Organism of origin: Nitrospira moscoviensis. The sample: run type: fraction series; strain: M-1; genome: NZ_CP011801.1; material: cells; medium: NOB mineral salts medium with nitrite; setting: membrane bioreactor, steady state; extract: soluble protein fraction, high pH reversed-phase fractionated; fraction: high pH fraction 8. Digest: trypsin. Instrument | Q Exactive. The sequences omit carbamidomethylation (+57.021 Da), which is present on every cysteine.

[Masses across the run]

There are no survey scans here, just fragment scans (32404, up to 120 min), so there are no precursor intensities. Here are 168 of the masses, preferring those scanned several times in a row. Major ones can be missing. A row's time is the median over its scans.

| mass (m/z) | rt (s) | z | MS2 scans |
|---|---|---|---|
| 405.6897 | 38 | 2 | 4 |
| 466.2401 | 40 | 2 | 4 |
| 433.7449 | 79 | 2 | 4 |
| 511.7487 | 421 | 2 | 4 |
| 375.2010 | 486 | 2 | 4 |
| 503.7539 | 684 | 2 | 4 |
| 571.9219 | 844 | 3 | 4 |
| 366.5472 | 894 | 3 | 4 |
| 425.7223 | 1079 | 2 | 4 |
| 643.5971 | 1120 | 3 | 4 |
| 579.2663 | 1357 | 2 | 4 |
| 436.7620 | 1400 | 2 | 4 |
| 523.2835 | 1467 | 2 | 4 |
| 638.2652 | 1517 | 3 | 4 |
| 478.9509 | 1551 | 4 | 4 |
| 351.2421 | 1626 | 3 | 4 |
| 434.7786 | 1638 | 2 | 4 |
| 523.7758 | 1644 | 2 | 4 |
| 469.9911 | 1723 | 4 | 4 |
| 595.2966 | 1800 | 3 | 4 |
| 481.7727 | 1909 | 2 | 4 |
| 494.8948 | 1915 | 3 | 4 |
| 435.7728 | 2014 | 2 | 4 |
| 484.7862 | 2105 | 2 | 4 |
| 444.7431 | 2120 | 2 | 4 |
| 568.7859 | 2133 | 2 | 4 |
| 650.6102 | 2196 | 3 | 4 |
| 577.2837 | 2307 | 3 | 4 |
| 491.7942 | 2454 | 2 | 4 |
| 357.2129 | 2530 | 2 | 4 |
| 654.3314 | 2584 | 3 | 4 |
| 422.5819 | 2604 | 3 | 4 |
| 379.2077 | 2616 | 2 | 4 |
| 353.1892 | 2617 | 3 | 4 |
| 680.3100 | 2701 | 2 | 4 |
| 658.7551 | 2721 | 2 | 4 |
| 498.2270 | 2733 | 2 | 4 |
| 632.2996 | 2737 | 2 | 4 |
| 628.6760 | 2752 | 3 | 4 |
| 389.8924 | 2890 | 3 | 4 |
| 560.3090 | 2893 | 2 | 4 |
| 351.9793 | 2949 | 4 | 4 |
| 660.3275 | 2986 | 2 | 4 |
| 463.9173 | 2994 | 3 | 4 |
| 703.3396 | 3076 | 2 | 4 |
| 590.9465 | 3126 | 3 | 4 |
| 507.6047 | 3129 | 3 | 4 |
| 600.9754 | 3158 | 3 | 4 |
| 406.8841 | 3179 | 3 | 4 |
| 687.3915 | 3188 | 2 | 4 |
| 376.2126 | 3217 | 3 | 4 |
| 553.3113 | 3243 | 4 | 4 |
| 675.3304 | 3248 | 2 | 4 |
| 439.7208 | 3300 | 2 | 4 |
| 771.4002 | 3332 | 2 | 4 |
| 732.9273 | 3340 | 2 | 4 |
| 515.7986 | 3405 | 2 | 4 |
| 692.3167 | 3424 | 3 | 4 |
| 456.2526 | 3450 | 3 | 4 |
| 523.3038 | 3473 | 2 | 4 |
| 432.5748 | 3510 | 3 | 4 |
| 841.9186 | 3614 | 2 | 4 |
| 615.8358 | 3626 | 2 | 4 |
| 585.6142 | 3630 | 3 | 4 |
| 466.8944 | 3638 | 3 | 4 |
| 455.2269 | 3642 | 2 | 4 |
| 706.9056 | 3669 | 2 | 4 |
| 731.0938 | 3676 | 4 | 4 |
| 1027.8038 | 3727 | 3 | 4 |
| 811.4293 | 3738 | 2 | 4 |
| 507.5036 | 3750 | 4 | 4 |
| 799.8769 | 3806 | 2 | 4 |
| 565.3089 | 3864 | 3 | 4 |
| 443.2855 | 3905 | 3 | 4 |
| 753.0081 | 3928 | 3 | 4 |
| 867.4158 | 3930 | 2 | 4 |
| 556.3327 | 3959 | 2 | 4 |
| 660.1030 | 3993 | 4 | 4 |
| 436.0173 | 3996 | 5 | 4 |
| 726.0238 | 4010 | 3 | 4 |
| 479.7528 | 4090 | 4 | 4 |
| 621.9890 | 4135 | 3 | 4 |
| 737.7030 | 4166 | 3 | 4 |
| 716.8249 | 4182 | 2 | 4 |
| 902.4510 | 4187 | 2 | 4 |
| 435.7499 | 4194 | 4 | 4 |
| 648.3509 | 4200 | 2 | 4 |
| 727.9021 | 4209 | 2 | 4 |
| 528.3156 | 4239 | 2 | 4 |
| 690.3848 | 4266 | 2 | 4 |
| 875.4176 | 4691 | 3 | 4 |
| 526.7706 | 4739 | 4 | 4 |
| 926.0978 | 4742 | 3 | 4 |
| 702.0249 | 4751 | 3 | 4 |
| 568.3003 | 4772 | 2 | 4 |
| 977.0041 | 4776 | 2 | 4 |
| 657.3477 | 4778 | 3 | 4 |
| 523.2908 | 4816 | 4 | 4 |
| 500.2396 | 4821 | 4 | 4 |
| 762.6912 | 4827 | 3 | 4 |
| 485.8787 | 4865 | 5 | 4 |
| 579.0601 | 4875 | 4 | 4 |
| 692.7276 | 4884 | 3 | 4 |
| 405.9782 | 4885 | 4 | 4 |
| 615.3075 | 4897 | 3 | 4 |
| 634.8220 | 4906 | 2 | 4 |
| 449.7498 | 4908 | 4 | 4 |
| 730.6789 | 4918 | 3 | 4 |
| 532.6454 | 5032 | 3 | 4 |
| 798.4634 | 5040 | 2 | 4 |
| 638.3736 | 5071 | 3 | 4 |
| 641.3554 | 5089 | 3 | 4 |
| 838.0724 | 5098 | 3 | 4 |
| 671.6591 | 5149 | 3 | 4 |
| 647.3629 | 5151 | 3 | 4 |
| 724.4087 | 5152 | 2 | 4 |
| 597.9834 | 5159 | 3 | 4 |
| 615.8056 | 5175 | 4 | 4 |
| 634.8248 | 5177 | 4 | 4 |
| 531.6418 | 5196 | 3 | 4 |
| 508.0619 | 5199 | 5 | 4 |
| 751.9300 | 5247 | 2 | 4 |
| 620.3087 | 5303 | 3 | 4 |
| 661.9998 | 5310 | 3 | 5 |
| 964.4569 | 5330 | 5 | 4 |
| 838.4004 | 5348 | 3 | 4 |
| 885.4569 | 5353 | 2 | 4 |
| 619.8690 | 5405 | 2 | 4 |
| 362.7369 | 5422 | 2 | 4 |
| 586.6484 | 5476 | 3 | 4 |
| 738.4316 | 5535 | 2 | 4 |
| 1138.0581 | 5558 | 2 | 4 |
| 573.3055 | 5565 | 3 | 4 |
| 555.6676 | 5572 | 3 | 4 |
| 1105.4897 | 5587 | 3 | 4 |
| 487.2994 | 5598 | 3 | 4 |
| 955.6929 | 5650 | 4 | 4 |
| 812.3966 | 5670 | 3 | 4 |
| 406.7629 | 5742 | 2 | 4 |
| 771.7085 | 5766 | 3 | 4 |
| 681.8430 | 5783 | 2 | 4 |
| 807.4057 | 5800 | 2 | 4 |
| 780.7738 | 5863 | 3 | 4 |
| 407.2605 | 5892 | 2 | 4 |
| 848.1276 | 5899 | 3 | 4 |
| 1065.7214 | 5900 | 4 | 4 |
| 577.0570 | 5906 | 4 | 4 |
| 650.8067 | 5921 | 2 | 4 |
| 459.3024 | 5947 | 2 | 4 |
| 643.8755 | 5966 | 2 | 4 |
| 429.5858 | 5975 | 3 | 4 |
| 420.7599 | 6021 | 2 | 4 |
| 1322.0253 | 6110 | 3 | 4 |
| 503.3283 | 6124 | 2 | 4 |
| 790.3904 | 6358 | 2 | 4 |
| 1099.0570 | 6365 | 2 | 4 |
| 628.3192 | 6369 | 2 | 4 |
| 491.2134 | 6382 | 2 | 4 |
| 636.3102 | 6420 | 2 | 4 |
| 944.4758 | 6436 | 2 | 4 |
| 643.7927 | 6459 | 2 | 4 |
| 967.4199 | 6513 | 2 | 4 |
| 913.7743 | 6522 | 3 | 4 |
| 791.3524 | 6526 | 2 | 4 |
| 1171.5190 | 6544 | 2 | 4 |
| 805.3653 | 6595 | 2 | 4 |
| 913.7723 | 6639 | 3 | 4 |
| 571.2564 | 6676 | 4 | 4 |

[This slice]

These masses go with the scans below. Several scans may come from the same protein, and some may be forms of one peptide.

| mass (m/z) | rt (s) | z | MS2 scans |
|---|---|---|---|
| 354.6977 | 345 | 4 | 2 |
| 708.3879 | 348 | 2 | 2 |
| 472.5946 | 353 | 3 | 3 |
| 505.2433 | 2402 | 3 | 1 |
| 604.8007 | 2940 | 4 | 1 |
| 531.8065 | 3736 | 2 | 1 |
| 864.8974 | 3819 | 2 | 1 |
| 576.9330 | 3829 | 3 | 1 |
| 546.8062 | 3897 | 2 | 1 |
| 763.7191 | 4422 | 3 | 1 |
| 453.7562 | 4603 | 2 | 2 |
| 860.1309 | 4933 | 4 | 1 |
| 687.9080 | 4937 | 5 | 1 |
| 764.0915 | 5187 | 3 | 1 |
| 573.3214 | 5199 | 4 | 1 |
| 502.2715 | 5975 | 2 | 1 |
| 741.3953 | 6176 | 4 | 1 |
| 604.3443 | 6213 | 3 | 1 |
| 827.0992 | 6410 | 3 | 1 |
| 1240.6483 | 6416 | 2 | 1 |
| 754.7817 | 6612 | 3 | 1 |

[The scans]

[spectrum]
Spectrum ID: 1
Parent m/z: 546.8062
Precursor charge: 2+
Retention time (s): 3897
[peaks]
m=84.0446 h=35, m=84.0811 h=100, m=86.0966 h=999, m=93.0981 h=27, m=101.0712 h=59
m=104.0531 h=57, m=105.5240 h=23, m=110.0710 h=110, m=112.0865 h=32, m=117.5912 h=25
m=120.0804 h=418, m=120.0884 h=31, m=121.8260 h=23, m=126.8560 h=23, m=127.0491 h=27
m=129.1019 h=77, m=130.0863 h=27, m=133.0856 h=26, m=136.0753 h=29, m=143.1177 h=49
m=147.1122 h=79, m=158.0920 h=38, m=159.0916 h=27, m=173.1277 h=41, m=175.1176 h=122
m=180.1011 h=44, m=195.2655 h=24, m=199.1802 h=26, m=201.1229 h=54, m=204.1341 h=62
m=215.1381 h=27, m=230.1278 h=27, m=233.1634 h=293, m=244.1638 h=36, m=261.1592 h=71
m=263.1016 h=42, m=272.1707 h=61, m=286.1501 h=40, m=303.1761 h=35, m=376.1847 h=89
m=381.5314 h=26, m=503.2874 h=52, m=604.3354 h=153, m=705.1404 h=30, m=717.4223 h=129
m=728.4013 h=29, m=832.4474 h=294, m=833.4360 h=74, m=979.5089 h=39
Leading candidate: LFDLTSIQR [high]
What each peak is: 84.0446 = imm. Q-NH3; 86.0966 = imm. L/I; 101.0712 = imm. Q; 112.0865 = imm. R-NH3; 120.0804 = imm. F; 158.0920 = y1-NH3; 173.1277 = internal SI-CO; 175.1176 = y1; 201.1229 = internal SI; 215.1381 = internal LT; 233.1634 = a2; 261.1592 = b2; 263.1016 = internal FD; 286.1501 = y2-NH3; 303.1761 = y2; 376.1847 = b3; 503.2874 = y4; 604.3354 = y5; 717.4223 = y6; 832.4474 = y7; 979.5089 = y8

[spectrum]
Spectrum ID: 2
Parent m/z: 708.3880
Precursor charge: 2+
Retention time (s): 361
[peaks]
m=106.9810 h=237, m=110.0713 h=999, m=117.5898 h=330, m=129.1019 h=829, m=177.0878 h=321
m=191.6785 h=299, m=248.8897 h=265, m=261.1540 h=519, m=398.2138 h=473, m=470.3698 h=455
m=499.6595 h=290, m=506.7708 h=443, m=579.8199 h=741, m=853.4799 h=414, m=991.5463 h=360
Leading candidate: EKPAHALAVTHNK [fairly high]
What each peak is: 110.0713 = imm. H; 129.1019 = y1-H2O; 261.1540 = y2; 398.2138 = y3; 579.8199 = y11^2; 853.4799 = y8

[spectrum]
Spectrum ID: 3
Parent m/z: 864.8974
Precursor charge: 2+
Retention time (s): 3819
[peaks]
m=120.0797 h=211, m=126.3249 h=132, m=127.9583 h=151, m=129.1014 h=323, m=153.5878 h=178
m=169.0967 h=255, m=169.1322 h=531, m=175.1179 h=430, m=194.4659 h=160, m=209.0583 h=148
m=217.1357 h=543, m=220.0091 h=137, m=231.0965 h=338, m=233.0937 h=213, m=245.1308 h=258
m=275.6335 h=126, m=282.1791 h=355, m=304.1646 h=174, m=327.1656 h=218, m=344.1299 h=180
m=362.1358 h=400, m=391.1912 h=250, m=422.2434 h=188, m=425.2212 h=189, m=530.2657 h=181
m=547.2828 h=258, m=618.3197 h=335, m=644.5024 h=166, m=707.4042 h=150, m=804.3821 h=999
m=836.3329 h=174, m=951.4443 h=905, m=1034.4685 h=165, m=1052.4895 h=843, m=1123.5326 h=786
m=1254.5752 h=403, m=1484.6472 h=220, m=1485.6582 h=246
Leading candidate: IMTEMATFGEAGVSER [high]
What each peak is: 120.0797 = imm. F; 175.1179 = y1; 217.1357 = a2; 231.0965 = internal TE; 233.0937 = internal MT; 245.1308 = b2; 304.1646 = y2; 362.1358 = internal MTE; 391.1912 = y3; 547.2828 = y5; 618.3197 = y6; 804.3821 = y8; 951.4443 = y9; 1052.4895 = y10; 1123.5326 = y11; 1254.5752 = y12; 1484.6472 = y14; 1485.6582 = y14 isotope

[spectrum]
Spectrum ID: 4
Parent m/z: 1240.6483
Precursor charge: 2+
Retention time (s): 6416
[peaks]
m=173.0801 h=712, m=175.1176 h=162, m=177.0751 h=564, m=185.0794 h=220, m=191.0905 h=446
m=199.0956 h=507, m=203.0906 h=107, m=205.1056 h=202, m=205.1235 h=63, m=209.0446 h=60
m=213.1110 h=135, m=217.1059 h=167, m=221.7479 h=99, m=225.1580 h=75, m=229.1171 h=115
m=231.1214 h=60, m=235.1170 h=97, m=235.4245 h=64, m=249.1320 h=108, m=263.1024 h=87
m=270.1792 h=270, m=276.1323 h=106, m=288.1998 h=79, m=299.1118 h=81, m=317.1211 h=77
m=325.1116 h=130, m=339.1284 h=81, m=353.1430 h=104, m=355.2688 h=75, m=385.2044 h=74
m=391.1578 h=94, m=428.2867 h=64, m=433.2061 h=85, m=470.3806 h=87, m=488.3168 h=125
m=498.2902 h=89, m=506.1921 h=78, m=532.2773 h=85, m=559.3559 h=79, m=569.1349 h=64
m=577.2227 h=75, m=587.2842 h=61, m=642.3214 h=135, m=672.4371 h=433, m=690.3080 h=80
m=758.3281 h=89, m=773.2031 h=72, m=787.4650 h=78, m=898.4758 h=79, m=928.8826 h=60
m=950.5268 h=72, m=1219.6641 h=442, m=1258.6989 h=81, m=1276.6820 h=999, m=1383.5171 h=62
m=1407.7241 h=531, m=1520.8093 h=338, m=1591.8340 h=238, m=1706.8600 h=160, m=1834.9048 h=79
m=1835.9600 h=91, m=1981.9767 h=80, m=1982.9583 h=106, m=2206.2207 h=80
Leading candidate: LGVIDFQDALMGPATYDLASLLR picked at isotope +1 [high]
What each peak is: 175.1176 = y1; 229.1171 = internal ID; 263.1024 = internal DF; 270.1792 = b3; 276.1323 = internal FQ; 288.1998 = y2; 385.2044 = internal GVID; 391.1578 = internal DFQ; 433.2061 = internal PATY; 488.3168 = y4; 498.2902 = b5; 559.3559 = y5; 672.4371 = y6; 787.4650 = y7; 950.5268 = y8; 1219.6641 = y11; 1276.6820 = y12; 1407.7241 = y13; 1520.8093 = y14; 1591.8340 = y15; 1706.8600 = y16; 1981.9767 = y18

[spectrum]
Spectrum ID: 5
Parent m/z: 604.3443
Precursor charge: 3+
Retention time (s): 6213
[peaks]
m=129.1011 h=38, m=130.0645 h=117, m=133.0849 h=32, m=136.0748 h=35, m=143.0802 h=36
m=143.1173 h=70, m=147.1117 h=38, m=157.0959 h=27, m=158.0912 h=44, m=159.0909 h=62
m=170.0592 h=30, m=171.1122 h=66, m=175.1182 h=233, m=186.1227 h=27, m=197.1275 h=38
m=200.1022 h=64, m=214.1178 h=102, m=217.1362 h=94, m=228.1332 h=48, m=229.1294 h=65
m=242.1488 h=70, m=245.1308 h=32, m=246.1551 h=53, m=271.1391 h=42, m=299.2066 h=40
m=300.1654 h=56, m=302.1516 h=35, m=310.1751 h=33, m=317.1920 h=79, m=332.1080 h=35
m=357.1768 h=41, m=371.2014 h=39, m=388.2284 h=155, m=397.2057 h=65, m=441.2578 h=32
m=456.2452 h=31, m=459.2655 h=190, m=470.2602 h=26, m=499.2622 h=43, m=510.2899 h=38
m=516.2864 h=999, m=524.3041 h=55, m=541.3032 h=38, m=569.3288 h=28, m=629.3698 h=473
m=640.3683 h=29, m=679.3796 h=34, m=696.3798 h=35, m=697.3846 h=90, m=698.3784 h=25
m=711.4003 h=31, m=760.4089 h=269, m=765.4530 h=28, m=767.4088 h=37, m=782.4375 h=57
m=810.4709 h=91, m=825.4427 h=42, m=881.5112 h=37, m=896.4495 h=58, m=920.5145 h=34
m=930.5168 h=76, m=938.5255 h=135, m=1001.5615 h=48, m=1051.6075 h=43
Leading candidate: VGGLEIAGLAGLMLGAAAAR [high]
What each peak is: 129.1011 = a2; 143.0802 = internal AA; 143.1173 = internal GL-CO; 157.0959 = b2; 158.0912 = y1-NH3; 171.1122 = internal GL; 175.1182 = y1; 186.1227 = a3; 200.1022 = internal GAA; 214.1178 = b3; 217.1362 = internal LM-CO; 228.1332 = internal GGL; 229.1294 = y2-NH3; 242.1488 = internal IAG; 245.1308 = internal LM; 246.1551 = y2; 271.1391 = internal GAAA; 300.1654 = y3-NH3; 302.1516 = internal GLM; 317.1920 = y3; 357.1768 = internal GGLE; 371.2014 = y4-NH3; 388.2284 = y4; 456.2452 = b5; 459.2655 = y5; 499.2622 = y6-NH3; 516.2864 = y6; 569.3288 = b6; 629.3698 = y7; 640.3683 = b7; 679.3796 = b8-H2O; 697.3846 = b8; 760.4089 = y8; 810.4709 = b9; 881.5112 = b10; 920.5145 = b11-H2O; 930.5168 = y10; 938.5255 = b11; 1001.5615 = y11; 1051.6075 = b12

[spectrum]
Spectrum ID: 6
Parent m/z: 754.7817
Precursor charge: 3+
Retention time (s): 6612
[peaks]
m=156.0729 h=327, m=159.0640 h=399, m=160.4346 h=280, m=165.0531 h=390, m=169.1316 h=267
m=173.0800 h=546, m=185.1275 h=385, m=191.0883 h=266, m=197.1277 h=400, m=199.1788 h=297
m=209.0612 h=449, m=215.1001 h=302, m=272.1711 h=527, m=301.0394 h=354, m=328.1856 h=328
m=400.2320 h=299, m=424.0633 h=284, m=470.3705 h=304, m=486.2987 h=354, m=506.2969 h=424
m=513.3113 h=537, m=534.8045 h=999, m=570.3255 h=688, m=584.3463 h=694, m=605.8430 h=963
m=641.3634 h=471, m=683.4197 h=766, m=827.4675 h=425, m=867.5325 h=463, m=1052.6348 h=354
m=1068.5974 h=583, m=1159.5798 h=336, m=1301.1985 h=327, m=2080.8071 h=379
Leading candidate: VPVVLDGFIAGAAALIAVALQPR picked at isotope +1 [fairly high]
What each peak is: 169.1316 = a2; 197.1277 = b2; 272.1711 = y2; 328.1856 = internal VLD; 400.2320 = y3; 513.3113 = y4; 584.3463 = y5; 683.4197 = y6; 827.4675 = b8; 867.5325 = y8; 1068.5974 = b11

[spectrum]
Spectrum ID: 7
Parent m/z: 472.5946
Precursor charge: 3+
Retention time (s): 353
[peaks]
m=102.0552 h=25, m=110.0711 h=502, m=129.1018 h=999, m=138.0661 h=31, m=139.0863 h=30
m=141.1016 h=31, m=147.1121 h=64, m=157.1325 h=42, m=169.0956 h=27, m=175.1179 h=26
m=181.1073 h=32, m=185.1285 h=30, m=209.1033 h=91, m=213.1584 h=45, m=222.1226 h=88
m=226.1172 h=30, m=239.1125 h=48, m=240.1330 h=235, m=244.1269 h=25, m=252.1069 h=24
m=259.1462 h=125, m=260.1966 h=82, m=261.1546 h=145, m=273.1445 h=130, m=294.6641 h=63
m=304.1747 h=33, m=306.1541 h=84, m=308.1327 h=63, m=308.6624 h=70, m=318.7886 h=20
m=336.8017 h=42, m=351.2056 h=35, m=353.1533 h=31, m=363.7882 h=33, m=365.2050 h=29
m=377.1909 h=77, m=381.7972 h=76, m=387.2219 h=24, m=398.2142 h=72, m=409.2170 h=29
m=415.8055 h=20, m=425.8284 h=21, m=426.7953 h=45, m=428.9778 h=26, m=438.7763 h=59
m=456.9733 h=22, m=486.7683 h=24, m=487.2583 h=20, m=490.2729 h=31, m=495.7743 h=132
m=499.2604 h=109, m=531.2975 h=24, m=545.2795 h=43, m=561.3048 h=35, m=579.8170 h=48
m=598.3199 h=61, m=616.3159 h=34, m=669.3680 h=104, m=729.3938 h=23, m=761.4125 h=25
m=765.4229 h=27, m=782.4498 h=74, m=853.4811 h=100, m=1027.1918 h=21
Same neutral mass as scan 2, at another charge and at about the same time. Shared peaks include that scan's y2, y3, y8 and y11^2.
Leading candidate: EKPAHALAVTHNK [high]
What each peak is: 102.0552 = a1; 110.0711 = imm. H; 129.1018 = y1-H2O; 147.1121 = y1; 157.1325 = internal AL-CO; 169.0956 = b3-H2O^2; 181.1073 = internal AH-CO; 185.1285 = internal AL; 209.1033 = internal AH; 239.1125 = internal TH; 240.1330 = b2-H2O; 244.1269 = y2-NH3; 252.1069 = internal HN; 261.1546 = y2; 273.1445 = b5-H2O^2; 306.1541 = internal PAH; 308.6624 = b6-H2O^2; 353.1533 = internal THN; 365.2050 = b7-H2O^2; 377.1909 = internal PAHA; 398.2142 = y3; 409.2170 = internal AVTH; 486.7683 = y9-H2O^2; 487.2583 = y9-NH3^2; 490.2729 = internal PAHAL; 495.7743 = y9^2; 499.2604 = y4; 531.2975 = y10^2; 545.2795 = b5-H2O; 579.8170 = y11^2; 598.3199 = y5; 616.3159 = b6-H2O; 669.3680 = y6; 729.3938 = b7-H2O; 765.4229 = y7-NH3; 782.4498 = y7; 853.4811 = y8

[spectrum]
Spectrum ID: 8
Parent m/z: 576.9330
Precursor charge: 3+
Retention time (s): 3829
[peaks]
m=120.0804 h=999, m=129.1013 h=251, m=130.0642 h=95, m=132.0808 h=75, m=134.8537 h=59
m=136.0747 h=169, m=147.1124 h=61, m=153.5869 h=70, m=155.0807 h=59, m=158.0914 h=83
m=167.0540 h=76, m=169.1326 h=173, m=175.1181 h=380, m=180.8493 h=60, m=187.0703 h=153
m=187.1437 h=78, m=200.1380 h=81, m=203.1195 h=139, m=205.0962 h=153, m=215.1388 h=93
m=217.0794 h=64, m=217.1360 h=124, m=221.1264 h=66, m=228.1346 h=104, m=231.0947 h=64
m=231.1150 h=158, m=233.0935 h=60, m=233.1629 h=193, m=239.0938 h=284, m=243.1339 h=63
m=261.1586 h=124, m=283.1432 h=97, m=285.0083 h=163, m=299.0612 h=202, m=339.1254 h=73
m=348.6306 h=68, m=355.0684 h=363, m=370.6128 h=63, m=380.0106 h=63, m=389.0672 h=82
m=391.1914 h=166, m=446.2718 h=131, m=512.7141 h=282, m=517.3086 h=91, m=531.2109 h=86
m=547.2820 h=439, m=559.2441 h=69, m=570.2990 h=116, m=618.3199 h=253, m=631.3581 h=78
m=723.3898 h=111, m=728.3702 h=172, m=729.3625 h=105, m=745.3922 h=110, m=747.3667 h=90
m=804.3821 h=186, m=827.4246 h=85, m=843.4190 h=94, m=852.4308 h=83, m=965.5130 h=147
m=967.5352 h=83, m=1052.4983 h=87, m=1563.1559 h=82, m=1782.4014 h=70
Same neutral mass as scan 3, at another charge and at about the same time. Recurring here: scan 3's y1, y3, y5, y6, y8 and y10.
Leading candidate: IMTEMATFGEAGVSER [fairly high]
What each peak is: 120.0804 = imm. F; 158.0914 = y1-NH3; 175.1181 = y1; 217.1360 = a2; 228.1346 = internal AGV; 391.1914 = y3; 547.2820 = y5; 618.3199 = y6; 747.3667 = y7; 804.3821 = y8; 1052.4983 = y10

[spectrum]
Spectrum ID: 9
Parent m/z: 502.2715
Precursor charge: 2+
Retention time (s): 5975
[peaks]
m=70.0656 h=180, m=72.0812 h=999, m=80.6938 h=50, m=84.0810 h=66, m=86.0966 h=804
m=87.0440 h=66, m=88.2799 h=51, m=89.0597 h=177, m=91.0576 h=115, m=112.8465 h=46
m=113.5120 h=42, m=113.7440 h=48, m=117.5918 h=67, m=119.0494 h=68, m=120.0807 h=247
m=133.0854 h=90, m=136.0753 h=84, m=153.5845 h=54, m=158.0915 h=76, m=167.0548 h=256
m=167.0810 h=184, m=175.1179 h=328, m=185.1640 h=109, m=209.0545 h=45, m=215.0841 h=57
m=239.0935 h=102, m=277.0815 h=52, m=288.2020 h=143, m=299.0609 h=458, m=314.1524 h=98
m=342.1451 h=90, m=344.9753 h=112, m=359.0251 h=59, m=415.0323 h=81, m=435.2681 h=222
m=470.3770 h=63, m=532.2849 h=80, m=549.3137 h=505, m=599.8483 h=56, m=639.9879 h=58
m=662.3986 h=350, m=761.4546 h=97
Leading candidate: (-17.03)-QMVLNFLR [high]
What each peak is: 72.0812 = imm. V; 86.0966 = imm. L/I; 120.0807 = imm. F; 158.0915 = y1-NH3; 175.1179 = y1; 215.0841 = a2; 288.2020 = y2; 314.1524 = a3; 342.1451 = b3; 435.2681 = y3; 532.2849 = y4-NH3; 549.3137 = y4; 662.3986 = y5; 761.4546 = y6

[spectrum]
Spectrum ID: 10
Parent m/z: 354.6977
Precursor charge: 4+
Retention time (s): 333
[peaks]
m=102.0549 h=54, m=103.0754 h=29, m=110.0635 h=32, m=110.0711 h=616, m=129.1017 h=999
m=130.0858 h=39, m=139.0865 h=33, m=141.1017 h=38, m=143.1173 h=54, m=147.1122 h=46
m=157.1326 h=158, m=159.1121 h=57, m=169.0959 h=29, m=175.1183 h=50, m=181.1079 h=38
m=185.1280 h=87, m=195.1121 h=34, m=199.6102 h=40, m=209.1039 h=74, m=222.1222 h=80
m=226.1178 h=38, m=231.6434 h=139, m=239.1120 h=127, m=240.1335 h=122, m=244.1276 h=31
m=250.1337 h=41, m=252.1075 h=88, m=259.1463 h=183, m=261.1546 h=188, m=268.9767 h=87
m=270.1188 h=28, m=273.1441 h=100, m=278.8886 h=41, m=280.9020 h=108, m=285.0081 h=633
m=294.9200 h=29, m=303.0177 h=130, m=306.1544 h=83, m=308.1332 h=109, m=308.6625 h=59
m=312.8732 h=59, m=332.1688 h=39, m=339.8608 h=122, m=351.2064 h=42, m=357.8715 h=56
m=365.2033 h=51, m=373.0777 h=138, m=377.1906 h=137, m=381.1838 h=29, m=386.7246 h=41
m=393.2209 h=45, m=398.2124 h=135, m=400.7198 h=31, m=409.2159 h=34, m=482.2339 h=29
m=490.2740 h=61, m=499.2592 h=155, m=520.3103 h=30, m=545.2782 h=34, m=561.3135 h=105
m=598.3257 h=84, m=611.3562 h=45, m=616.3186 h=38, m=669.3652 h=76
The same neutral mass as scan 7, in a different charge state and at about the same time. Recurring here: scan 7's y1, y2, y3, y4, y5 and y6.
Leading candidate: EKPAHALAVTHNK [high]
What each peak is: 102.0549 = a1; 110.0711 = imm. H; 129.1017 = y1-H2O; 130.0858 = y1-NH3; 147.1122 = y1; 169.0959 = b3-H2O^2; 199.6102 = y3^2; 240.1335 = b2-H2O; 244.1276 = y2-NH3; 250.1337 = y4^2; 261.1546 = y2; 273.1441 = b5-H2O^2; 306.1544 = internal PAH; 308.6625 = b6-H2O^2; 365.2033 = b7-H2O^2; 377.1906 = internal PAHA; 381.1838 = y3-NH3; 393.2209 = internal AHAL; 398.2124 = y3; 400.7198 = b8-H2O^2; 409.2159 = internal AVTH; 482.2339 = y4-NH3; 490.2740 = internal PAHAL; 499.2592 = y4; 545.2782 = b5-H2O; 561.3135 = internal PAHALA; 598.3257 = y5; 616.3186 = b6-H2O; 669.3652 = y6

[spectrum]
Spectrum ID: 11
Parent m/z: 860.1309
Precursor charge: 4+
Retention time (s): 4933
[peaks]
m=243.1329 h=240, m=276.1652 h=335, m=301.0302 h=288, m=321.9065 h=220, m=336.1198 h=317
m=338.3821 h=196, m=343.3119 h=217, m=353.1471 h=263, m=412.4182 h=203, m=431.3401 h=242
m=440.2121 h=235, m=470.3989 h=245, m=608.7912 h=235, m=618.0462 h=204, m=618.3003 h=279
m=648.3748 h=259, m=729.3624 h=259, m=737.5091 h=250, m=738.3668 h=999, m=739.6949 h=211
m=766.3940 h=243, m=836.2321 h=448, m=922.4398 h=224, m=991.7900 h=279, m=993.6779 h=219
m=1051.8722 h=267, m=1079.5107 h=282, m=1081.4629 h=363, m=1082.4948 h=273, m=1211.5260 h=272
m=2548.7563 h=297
Leading candidate: GYDQPLNDLHNQFHAFDDNLCCVEKETR picked at isotope +2 [low]
What each peak is: 276.1652 = y2; 336.1198 = b3; 1081.4629 = y8

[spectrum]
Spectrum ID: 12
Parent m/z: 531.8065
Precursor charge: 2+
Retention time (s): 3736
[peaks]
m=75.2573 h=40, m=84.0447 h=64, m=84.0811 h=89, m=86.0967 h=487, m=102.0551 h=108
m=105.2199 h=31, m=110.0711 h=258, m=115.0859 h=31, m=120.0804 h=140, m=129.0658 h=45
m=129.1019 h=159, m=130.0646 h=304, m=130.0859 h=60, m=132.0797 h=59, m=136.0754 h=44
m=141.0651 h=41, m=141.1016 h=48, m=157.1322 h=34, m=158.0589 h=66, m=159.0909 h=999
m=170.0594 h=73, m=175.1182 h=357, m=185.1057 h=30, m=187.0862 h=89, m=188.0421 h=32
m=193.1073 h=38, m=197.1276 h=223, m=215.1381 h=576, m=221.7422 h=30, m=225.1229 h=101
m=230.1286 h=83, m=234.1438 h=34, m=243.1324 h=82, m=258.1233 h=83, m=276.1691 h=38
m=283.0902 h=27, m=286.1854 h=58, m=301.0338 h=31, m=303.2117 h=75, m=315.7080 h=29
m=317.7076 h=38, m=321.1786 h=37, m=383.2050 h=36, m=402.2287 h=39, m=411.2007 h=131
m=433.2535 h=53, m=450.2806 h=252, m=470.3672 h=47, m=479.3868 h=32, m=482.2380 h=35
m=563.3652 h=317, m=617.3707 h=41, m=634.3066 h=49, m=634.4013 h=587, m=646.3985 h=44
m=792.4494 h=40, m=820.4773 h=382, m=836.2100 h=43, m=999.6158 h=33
Leading candidate: ELWAIFKR [high]
What each peak is: 84.0447 = imm. E-H2O; 84.0811 = imm. K-NH3; 86.0967 = imm. L/I; 102.0551 = a1; 120.0804 = imm. F; 159.0909 = imm. W; 175.1182 = y1; 215.1381 = a2; 225.1229 = b2-H2O; 230.1286 = internal WA-CO; 243.1324 = b2; 258.1233 = internal WA; 276.1691 = internal FK; 286.1854 = y2-NH3; 303.2117 = y2; 317.7076 = y5^2; 402.2287 = y6-NH3^2; 411.2007 = b3-H2O; 433.2535 = y3-NH3; 450.2806 = y3; 482.2380 = b4-H2O; 563.3652 = y4; 617.3707 = y5-NH3; 634.4013 = y5; 820.4773 = y6

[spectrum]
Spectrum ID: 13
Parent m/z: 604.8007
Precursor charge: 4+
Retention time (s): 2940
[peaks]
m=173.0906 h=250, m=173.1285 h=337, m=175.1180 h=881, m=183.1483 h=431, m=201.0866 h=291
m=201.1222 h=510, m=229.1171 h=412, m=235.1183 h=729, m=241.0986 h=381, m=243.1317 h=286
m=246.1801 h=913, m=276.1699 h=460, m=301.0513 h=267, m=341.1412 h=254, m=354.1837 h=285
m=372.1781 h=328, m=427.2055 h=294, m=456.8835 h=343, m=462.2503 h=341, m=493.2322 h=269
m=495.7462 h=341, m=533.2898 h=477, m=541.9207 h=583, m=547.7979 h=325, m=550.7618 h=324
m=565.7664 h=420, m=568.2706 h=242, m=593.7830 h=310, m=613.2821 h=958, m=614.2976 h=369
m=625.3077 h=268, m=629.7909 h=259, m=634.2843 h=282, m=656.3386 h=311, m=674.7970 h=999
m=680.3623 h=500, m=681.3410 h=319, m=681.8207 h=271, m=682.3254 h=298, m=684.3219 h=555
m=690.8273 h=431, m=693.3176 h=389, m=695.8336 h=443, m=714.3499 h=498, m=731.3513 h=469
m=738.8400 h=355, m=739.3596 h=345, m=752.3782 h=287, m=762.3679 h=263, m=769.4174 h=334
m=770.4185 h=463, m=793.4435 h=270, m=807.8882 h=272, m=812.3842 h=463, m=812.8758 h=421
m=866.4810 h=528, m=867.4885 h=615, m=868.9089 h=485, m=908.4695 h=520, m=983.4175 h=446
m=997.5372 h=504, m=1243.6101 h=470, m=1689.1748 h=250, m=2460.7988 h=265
Leading candidate: FKDDQPQRDQHLDLFASEVK [high]
What each peak is: 246.1801 = y2; 276.1699 = b2; 462.2503 = y4; 533.2898 = y5; 541.9207 = b13^3; 565.7664 = b9^2; 625.3077 = internal PQRDQ; 629.7909 = b10^2; 634.2843 = b5; 680.3623 = y6; 681.3410 = b17^3; 714.3499 = y18^3; 762.3679 = internal PQRDQH; 793.4435 = y7; 812.3842 = b13^2; 868.9089 = b14^2; 908.4695 = y8

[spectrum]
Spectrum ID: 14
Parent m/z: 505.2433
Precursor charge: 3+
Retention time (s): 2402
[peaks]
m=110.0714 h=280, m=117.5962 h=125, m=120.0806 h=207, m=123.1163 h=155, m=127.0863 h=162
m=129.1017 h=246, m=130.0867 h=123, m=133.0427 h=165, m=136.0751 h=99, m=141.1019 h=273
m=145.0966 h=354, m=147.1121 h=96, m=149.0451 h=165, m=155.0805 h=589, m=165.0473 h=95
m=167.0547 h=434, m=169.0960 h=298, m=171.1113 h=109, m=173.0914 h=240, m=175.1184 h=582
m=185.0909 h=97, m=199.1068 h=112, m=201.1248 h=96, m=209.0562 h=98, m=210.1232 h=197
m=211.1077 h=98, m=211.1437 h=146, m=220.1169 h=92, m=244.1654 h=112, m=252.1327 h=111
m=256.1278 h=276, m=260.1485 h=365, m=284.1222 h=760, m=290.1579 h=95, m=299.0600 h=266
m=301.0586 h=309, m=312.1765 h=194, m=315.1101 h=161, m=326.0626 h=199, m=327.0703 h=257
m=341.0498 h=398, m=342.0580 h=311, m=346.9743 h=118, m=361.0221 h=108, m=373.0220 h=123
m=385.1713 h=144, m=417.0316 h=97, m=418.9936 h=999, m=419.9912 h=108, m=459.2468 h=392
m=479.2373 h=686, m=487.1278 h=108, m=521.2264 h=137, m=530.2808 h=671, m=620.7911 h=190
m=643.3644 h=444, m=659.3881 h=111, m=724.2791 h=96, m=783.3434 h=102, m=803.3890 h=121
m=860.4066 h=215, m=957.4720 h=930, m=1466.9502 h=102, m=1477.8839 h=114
Leading candidate: ATTPADPGCLAFHR [high]
What each peak is: 110.0714 = imm. H; 120.0806 = imm. F; 133.0427 = imm. C(cam); 141.1019 = internal PA-CO; 145.0966 = a2; 155.0805 = b2-H2O; 169.0960 = internal PA; 171.1113 = internal TP-CO; 173.0914 = b2; 175.1184 = y1; 199.1068 = internal TP; 256.1278 = b3-H2O; 284.1222 = internal PAD; 312.1765 = y2; 315.1101 = internal PGC; 385.1713 = internal TPAD; 459.2468 = y3; 479.2373 = y8^2; 530.2808 = y4; 620.7911 = y11^2; 643.3644 = y5; 803.3890 = y6; 860.4066 = y7; 957.4720 = y8

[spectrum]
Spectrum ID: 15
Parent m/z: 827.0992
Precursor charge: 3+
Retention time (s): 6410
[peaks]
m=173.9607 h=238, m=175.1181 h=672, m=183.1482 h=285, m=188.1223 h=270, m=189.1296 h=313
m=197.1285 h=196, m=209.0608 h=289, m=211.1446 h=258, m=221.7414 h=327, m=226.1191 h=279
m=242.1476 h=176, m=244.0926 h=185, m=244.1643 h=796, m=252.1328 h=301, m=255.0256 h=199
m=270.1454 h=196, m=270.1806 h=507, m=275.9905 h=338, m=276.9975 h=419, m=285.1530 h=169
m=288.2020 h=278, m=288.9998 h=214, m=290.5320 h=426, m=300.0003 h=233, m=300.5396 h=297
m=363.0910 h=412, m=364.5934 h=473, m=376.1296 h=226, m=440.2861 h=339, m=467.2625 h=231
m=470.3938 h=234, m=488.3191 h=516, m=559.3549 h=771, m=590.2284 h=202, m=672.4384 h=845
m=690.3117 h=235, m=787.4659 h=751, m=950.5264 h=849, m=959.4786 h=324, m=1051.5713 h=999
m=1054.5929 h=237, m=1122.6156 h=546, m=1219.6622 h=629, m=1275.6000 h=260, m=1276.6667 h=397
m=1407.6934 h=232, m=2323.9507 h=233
Leading candidate: LGVIDFQDALMGPATYDLASLLR [high]
What each peak is: 175.1181 = y1; 226.1191 = internal GPA; 244.0926 = internal QD; 252.1328 = internal PAT-H2O; 270.1454 = internal PAT; 270.1806 = b3; 288.2020 = y2; 488.3191 = y4; 559.3549 = y5; 672.4384 = y6; 787.4659 = y7; 950.5264 = y8; 959.4786 = b9; 1051.5713 = y9; 1122.6156 = y10; 1219.6622 = y11

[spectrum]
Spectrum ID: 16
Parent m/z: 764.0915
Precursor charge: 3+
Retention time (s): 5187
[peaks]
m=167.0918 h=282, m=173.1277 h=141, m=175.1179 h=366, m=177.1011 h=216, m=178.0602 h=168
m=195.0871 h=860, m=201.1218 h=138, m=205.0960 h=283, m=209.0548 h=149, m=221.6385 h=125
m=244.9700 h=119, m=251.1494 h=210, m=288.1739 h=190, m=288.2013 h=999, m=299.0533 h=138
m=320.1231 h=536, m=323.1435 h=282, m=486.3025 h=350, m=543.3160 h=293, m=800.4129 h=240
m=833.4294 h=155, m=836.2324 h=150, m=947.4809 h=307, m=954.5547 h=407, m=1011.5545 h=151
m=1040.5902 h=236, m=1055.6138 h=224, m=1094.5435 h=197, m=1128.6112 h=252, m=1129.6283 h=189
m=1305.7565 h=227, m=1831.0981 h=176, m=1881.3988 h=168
Leading candidate: GHQALLDHLHLTPLLDLDLR [fairly high]
What each peak is: 167.0918 = a2; 175.1179 = y1; 195.0871 = b2; 251.1494 = internal HL; 288.2013 = y2; 323.1435 = b3; 954.5547 = y8; 1055.6138 = y9; 1305.7565 = y11

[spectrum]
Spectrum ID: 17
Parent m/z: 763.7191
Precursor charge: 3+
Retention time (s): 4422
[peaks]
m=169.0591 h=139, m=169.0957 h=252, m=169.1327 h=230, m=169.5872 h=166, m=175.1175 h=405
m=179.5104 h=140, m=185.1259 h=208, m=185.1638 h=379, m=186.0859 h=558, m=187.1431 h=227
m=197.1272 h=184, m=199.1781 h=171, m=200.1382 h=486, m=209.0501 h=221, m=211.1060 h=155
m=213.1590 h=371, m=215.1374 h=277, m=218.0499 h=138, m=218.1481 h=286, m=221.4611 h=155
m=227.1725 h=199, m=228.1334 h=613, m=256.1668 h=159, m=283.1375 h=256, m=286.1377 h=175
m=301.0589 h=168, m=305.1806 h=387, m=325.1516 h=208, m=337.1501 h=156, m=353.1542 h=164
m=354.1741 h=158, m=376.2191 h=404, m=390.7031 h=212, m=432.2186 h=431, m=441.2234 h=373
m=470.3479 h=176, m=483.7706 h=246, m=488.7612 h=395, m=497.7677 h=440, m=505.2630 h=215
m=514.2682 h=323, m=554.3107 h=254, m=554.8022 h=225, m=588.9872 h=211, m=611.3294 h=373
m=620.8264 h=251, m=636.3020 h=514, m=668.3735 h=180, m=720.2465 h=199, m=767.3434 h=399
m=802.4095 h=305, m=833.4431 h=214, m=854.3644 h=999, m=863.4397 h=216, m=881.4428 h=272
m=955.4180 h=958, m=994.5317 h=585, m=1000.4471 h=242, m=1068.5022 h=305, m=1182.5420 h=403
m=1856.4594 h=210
Leading candidate: AKGASHVETLINLTSMMEASAK [high]
What each peak is: 187.1431 = internal TL-CO; 197.1272 = internal TL-H2O; 199.1781 = internal LI-CO; 200.1382 = b2; 215.1374 = internal TL; 218.1481 = y2; 227.1725 = internal LI; 228.1334 = internal IN; 305.1806 = y3; 353.1542 = internal GASH; 376.2191 = y4; 390.7031 = b8^2; 432.2186 = b9-H2O^2; 441.2234 = b9^2; 488.7612 = b10-H2O^2; 497.7677 = b10^2; 505.2630 = y5; 554.3107 = b11^2; 611.3294 = b12^2; 636.3020 = y6; 767.3434 = y7; 854.3644 = y8; 863.4397 = b9-H2O; 881.4428 = b9; 955.4180 = y9; 994.5317 = b10; 1068.5022 = y10; 1182.5420 = y11

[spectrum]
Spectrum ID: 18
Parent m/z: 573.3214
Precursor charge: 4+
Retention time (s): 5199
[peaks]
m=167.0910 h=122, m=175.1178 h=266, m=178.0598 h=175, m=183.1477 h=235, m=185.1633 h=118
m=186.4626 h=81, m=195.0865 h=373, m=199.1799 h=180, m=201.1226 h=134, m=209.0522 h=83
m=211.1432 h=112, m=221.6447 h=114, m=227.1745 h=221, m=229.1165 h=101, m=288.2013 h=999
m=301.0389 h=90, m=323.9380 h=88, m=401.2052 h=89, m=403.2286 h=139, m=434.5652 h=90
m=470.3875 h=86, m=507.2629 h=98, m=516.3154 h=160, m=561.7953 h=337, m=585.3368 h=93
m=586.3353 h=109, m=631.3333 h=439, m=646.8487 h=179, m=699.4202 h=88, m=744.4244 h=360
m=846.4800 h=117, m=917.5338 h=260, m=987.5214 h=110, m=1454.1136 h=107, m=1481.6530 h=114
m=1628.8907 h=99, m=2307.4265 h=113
Same neutral mass as scan 16, at another charge and at about the same time. Recurring here: scan 16's b2, y1 and y2.
Leading candidate: GHQALLDHLHLTPLLDLDLR [fairly high]
What each peak is: 167.0910 = a2; 175.1178 = y1; 183.1477 = internal PL-CO; 195.0865 = b2; 199.1799 = internal LL-CO; 201.1226 = internal LD-CO; 211.1432 = internal PL; 227.1745 = internal LL; 229.1165 = internal LD; 288.2013 = y2; 403.2286 = y3; 507.2629 = b5; 516.3154 = y4; 561.7953 = b10^2; 631.3333 = y5; 744.4244 = y6

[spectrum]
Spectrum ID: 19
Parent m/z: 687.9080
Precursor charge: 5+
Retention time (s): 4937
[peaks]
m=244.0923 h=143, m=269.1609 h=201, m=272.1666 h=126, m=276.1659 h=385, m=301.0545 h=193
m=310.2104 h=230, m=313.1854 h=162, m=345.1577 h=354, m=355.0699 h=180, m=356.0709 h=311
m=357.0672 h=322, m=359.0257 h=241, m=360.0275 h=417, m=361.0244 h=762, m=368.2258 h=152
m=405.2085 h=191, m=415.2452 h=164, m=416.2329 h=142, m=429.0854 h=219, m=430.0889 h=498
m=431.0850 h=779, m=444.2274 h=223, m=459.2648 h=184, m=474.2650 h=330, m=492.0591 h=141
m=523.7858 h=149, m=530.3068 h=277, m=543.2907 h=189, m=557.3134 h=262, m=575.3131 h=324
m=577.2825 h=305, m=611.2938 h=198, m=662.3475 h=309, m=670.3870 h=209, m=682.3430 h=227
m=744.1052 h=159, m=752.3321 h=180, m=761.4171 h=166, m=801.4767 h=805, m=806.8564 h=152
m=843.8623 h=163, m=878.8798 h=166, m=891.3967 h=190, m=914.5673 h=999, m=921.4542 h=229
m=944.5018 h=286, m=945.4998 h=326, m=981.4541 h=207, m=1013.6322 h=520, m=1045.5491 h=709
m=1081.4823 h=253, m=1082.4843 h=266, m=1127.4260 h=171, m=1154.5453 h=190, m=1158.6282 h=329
Leading candidate: GYDQPLNDLHNQFHAFDDNLCCVEKETR [fairly high]
What each peak is: 276.1659 = y2; 405.2085 = y3; 662.3475 = y5; 761.4171 = y6; 878.8798 = y14^2; 921.4542 = y7; 1081.4823 = y8; 1082.4843 = y8 isotope

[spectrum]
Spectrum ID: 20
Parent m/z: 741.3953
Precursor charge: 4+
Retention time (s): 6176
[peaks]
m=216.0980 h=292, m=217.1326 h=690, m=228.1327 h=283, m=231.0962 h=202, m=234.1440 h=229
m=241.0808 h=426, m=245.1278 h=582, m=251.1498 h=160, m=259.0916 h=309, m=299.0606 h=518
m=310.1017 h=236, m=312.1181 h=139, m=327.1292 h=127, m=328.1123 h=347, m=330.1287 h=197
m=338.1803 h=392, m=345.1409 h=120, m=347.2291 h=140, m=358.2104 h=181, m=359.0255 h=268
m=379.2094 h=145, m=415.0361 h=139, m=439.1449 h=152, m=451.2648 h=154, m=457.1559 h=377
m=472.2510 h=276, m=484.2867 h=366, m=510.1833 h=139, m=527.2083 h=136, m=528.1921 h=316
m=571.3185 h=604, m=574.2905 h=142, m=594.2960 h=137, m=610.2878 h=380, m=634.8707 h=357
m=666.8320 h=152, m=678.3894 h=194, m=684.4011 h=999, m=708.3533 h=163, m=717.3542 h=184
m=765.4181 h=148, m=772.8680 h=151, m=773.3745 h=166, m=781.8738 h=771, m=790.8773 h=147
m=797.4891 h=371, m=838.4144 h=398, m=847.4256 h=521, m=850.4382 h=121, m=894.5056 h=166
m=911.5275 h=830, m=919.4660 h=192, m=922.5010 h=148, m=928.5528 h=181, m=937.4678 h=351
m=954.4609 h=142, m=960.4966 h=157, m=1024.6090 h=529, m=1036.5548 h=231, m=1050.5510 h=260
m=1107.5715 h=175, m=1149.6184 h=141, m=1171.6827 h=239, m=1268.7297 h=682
Leading candidate: QSEEAVSGALHQITELPFLNILSHLSK picked at isotope +1 [high]
What each peak is: 216.0980 = b2; 217.1326 = internal PF-CO; 228.1327 = internal LN; 231.0962 = internal TE; 234.1440 = y2; 241.0808 = internal EE-H2O; 245.1278 = internal PF; 251.1498 = internal LH; 259.0916 = internal EE; 312.1181 = internal EEA-H2O; 327.1292 = b3-H2O; 328.1123 = b3-NH3; 330.1287 = internal EEA; 338.1803 = internal LSH; 345.1409 = b3; 347.2291 = y3; 358.2104 = internal LPF; 379.2094 = internal LHQ; 451.2648 = internal ILSH; 457.1559 = b4-NH3; 472.2510 = internal PFLN; 484.2867 = y4; 527.2083 = b5-H2O; 528.1921 = b5-NH3; 571.3185 = y5; 610.2878 = b12-H2O^2; 634.8707 = y11^2; 666.8320 = b13-H2O^2; 684.4011 = y6; 717.3542 = b14-H2O^2; 781.8738 = b15-H2O^2; 790.8773 = b15^2; 797.4891 = y7; 838.4144 = b16-H2O^2; 847.4256 = b16^2; 894.5056 = y8-NH3; 911.5275 = y8; 954.4609 = b10-H2O; 1024.6090 = y9; 1171.6827 = y10; 1268.7297 = y11

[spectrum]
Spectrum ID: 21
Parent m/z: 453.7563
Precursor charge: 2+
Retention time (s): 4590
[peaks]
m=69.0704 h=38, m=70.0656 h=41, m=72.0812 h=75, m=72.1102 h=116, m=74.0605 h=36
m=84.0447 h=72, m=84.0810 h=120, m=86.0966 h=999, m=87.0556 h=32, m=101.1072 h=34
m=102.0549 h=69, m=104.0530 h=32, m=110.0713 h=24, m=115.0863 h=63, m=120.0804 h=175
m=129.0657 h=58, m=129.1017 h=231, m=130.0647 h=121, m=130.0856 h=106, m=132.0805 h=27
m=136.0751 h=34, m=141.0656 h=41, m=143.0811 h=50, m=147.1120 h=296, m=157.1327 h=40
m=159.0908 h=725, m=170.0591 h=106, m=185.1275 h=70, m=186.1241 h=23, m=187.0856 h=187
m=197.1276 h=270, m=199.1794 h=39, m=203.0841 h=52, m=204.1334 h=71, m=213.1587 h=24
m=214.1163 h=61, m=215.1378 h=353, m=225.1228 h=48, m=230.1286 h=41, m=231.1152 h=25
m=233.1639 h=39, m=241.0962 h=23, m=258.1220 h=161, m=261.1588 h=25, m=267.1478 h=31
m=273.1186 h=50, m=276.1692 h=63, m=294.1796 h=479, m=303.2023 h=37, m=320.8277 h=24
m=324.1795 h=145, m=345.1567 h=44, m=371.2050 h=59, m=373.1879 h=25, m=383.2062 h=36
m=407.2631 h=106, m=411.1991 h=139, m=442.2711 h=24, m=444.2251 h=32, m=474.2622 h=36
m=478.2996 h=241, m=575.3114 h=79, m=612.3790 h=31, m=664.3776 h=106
Against scan 12, the neutral mass is about 156.10 Da lighter. Moved by the same mass: scan 12's y2 to 147.1120 (y1 here), y3 to 294.1796 (y2 here), y4 to 407.2631 (y3 here), y5 to 478.2996 (y4 here), y6 to 664.3776 (y5 here).
Leading candidate: ELWAIFK [high]
What each peak is: 84.0447 = imm. E-H2O; 84.0810 = imm. K-NH3; 86.0966 = imm. L/I; 101.1072 = imm. K; 102.0549 = a1; 120.0804 = imm. F; 129.1017 = y1-H2O; 130.0856 = y1-NH3; 147.1120 = y1; 157.1327 = internal AI-CO; 159.0908 = imm. W; 185.1275 = internal AI; 215.1378 = a2; 225.1228 = b2-H2O; 230.1286 = internal WA-CO; 233.1639 = internal IF-CO; 258.1220 = internal WA; 261.1588 = internal IF; 276.1692 = y2-H2O; 294.1796 = y2; 324.1795 = y5-NH3^2; 371.2050 = internal LWA; 407.2631 = y3; 411.1991 = b3-H2O; 478.2996 = y4; 664.3776 = y5
Another precursor seems to contribute: AAAMVLIITGNVGK [z=3] - 143.0811 = b2; 204.1334 = y2; 214.1163 = b3; 303.2023 = y3; 345.1567 = b4; 444.2251 = b5; 474.2622 = y5; 575.3114 = y6

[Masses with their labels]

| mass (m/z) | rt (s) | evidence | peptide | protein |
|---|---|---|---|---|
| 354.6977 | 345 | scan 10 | EKPAHALAVTHNK | Lipoprotein (A0A0K2GHS3) |
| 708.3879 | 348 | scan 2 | EKPAHALAVTHNK | Lipoprotein (A0A0K2GHS3) |
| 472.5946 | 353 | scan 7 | EKPAHALAVTHNK | Lipoprotein (A0A0K2GHS3) |
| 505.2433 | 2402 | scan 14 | ATTPADPGCLAFHR | Putative Phosphotransferase (A0A0K2GHM3) |
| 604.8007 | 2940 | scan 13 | FKDDQPQRDQHLDLFASEVK | Lipoprotein (A0A0K2GHS3) |
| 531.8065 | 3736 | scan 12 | ELWAIFKR | Lipoprotein (A0A0K2GHS3) |
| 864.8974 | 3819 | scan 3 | IMTEMATFGEAGVSER | cobT |
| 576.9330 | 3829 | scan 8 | IMTEMATFGEAGVSER | cobT |
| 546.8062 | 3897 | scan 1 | LFDLTSIQR | Putative Phosphotransferase (A0A0K2GHM3) |
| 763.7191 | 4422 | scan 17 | AKGASHVETLINLTSMMEASAK | Lipoprotein (A0A0K2GHS3) |
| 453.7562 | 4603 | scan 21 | ELWAIFK | Lipoprotein (A0A0K2GHS3) |
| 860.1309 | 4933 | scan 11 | GYDQPLNDLHNQFHAFDDNLCCVEKETR picked at isotope +2 (uncertain) | Lipoprotein (A0A0K2GHS3), if the peptide is right |
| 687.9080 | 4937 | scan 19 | GYDQPLNDLHNQFHAFDDNLCCVEKETR | Lipoprotein (A0A0K2GHS3) |
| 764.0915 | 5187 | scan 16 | GHQALLDHLHLTPLLDLDLR | cobT |
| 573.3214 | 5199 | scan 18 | GHQALLDHLHLTPLLDLDLR | cobT |
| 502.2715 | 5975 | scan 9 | (-17.03)-QMVLNFLR | cobT |
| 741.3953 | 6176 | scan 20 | QSEEAVSGALHQITELPFLNILSHLSK picked at isotope +1 | Putative Phosphotransferase (A0A0K2GHM3) |
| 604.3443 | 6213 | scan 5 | VGGLEIAGLAGLMLGAAAAR | cobT |
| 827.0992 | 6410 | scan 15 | LGVIDFQDALMGPATYDLASLLR | Putative Phosphotransferase (A0A0K2GHM3) |
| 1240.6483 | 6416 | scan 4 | LGVIDFQDALMGPATYDLASLLR picked at isotope +1 | Putative Phosphotransferase (A0A0K2GHM3) |
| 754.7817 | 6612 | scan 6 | VPVVLDGFIAGAAALIAVALQPR picked at isotope +1 | cobT |

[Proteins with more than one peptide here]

- Scans 1, 4, 14, 15 and 20: 4 peptides of Putative Phosphotransferase (NITMOv2_3741, A0A0K2GHM3). These scans cover residues 76-102, 160-173, 243-265 and 303-311 of its 367 residues.
- Scans 2, 7, 10, 12, 13, 17, 19 and 21: 6 peptides of Lipoprotein (NITMOv2_4118, A0A0K2GHS3). These scans cover residues 35-56, 63-111 and 115-134 of its 144 residues. Scan 11 may belong here too.
- Scans 3, 5, 6, 8, 9, 16 and 18: 5 peptides of Nicotinate-nucleotide--dimethylbenzimidazole phosphoribosyltransferase (cobT, A0A0K2GCC8). These scans cover residues 86-93, 239-281, 296-315 and 335-350 of its 352 residues.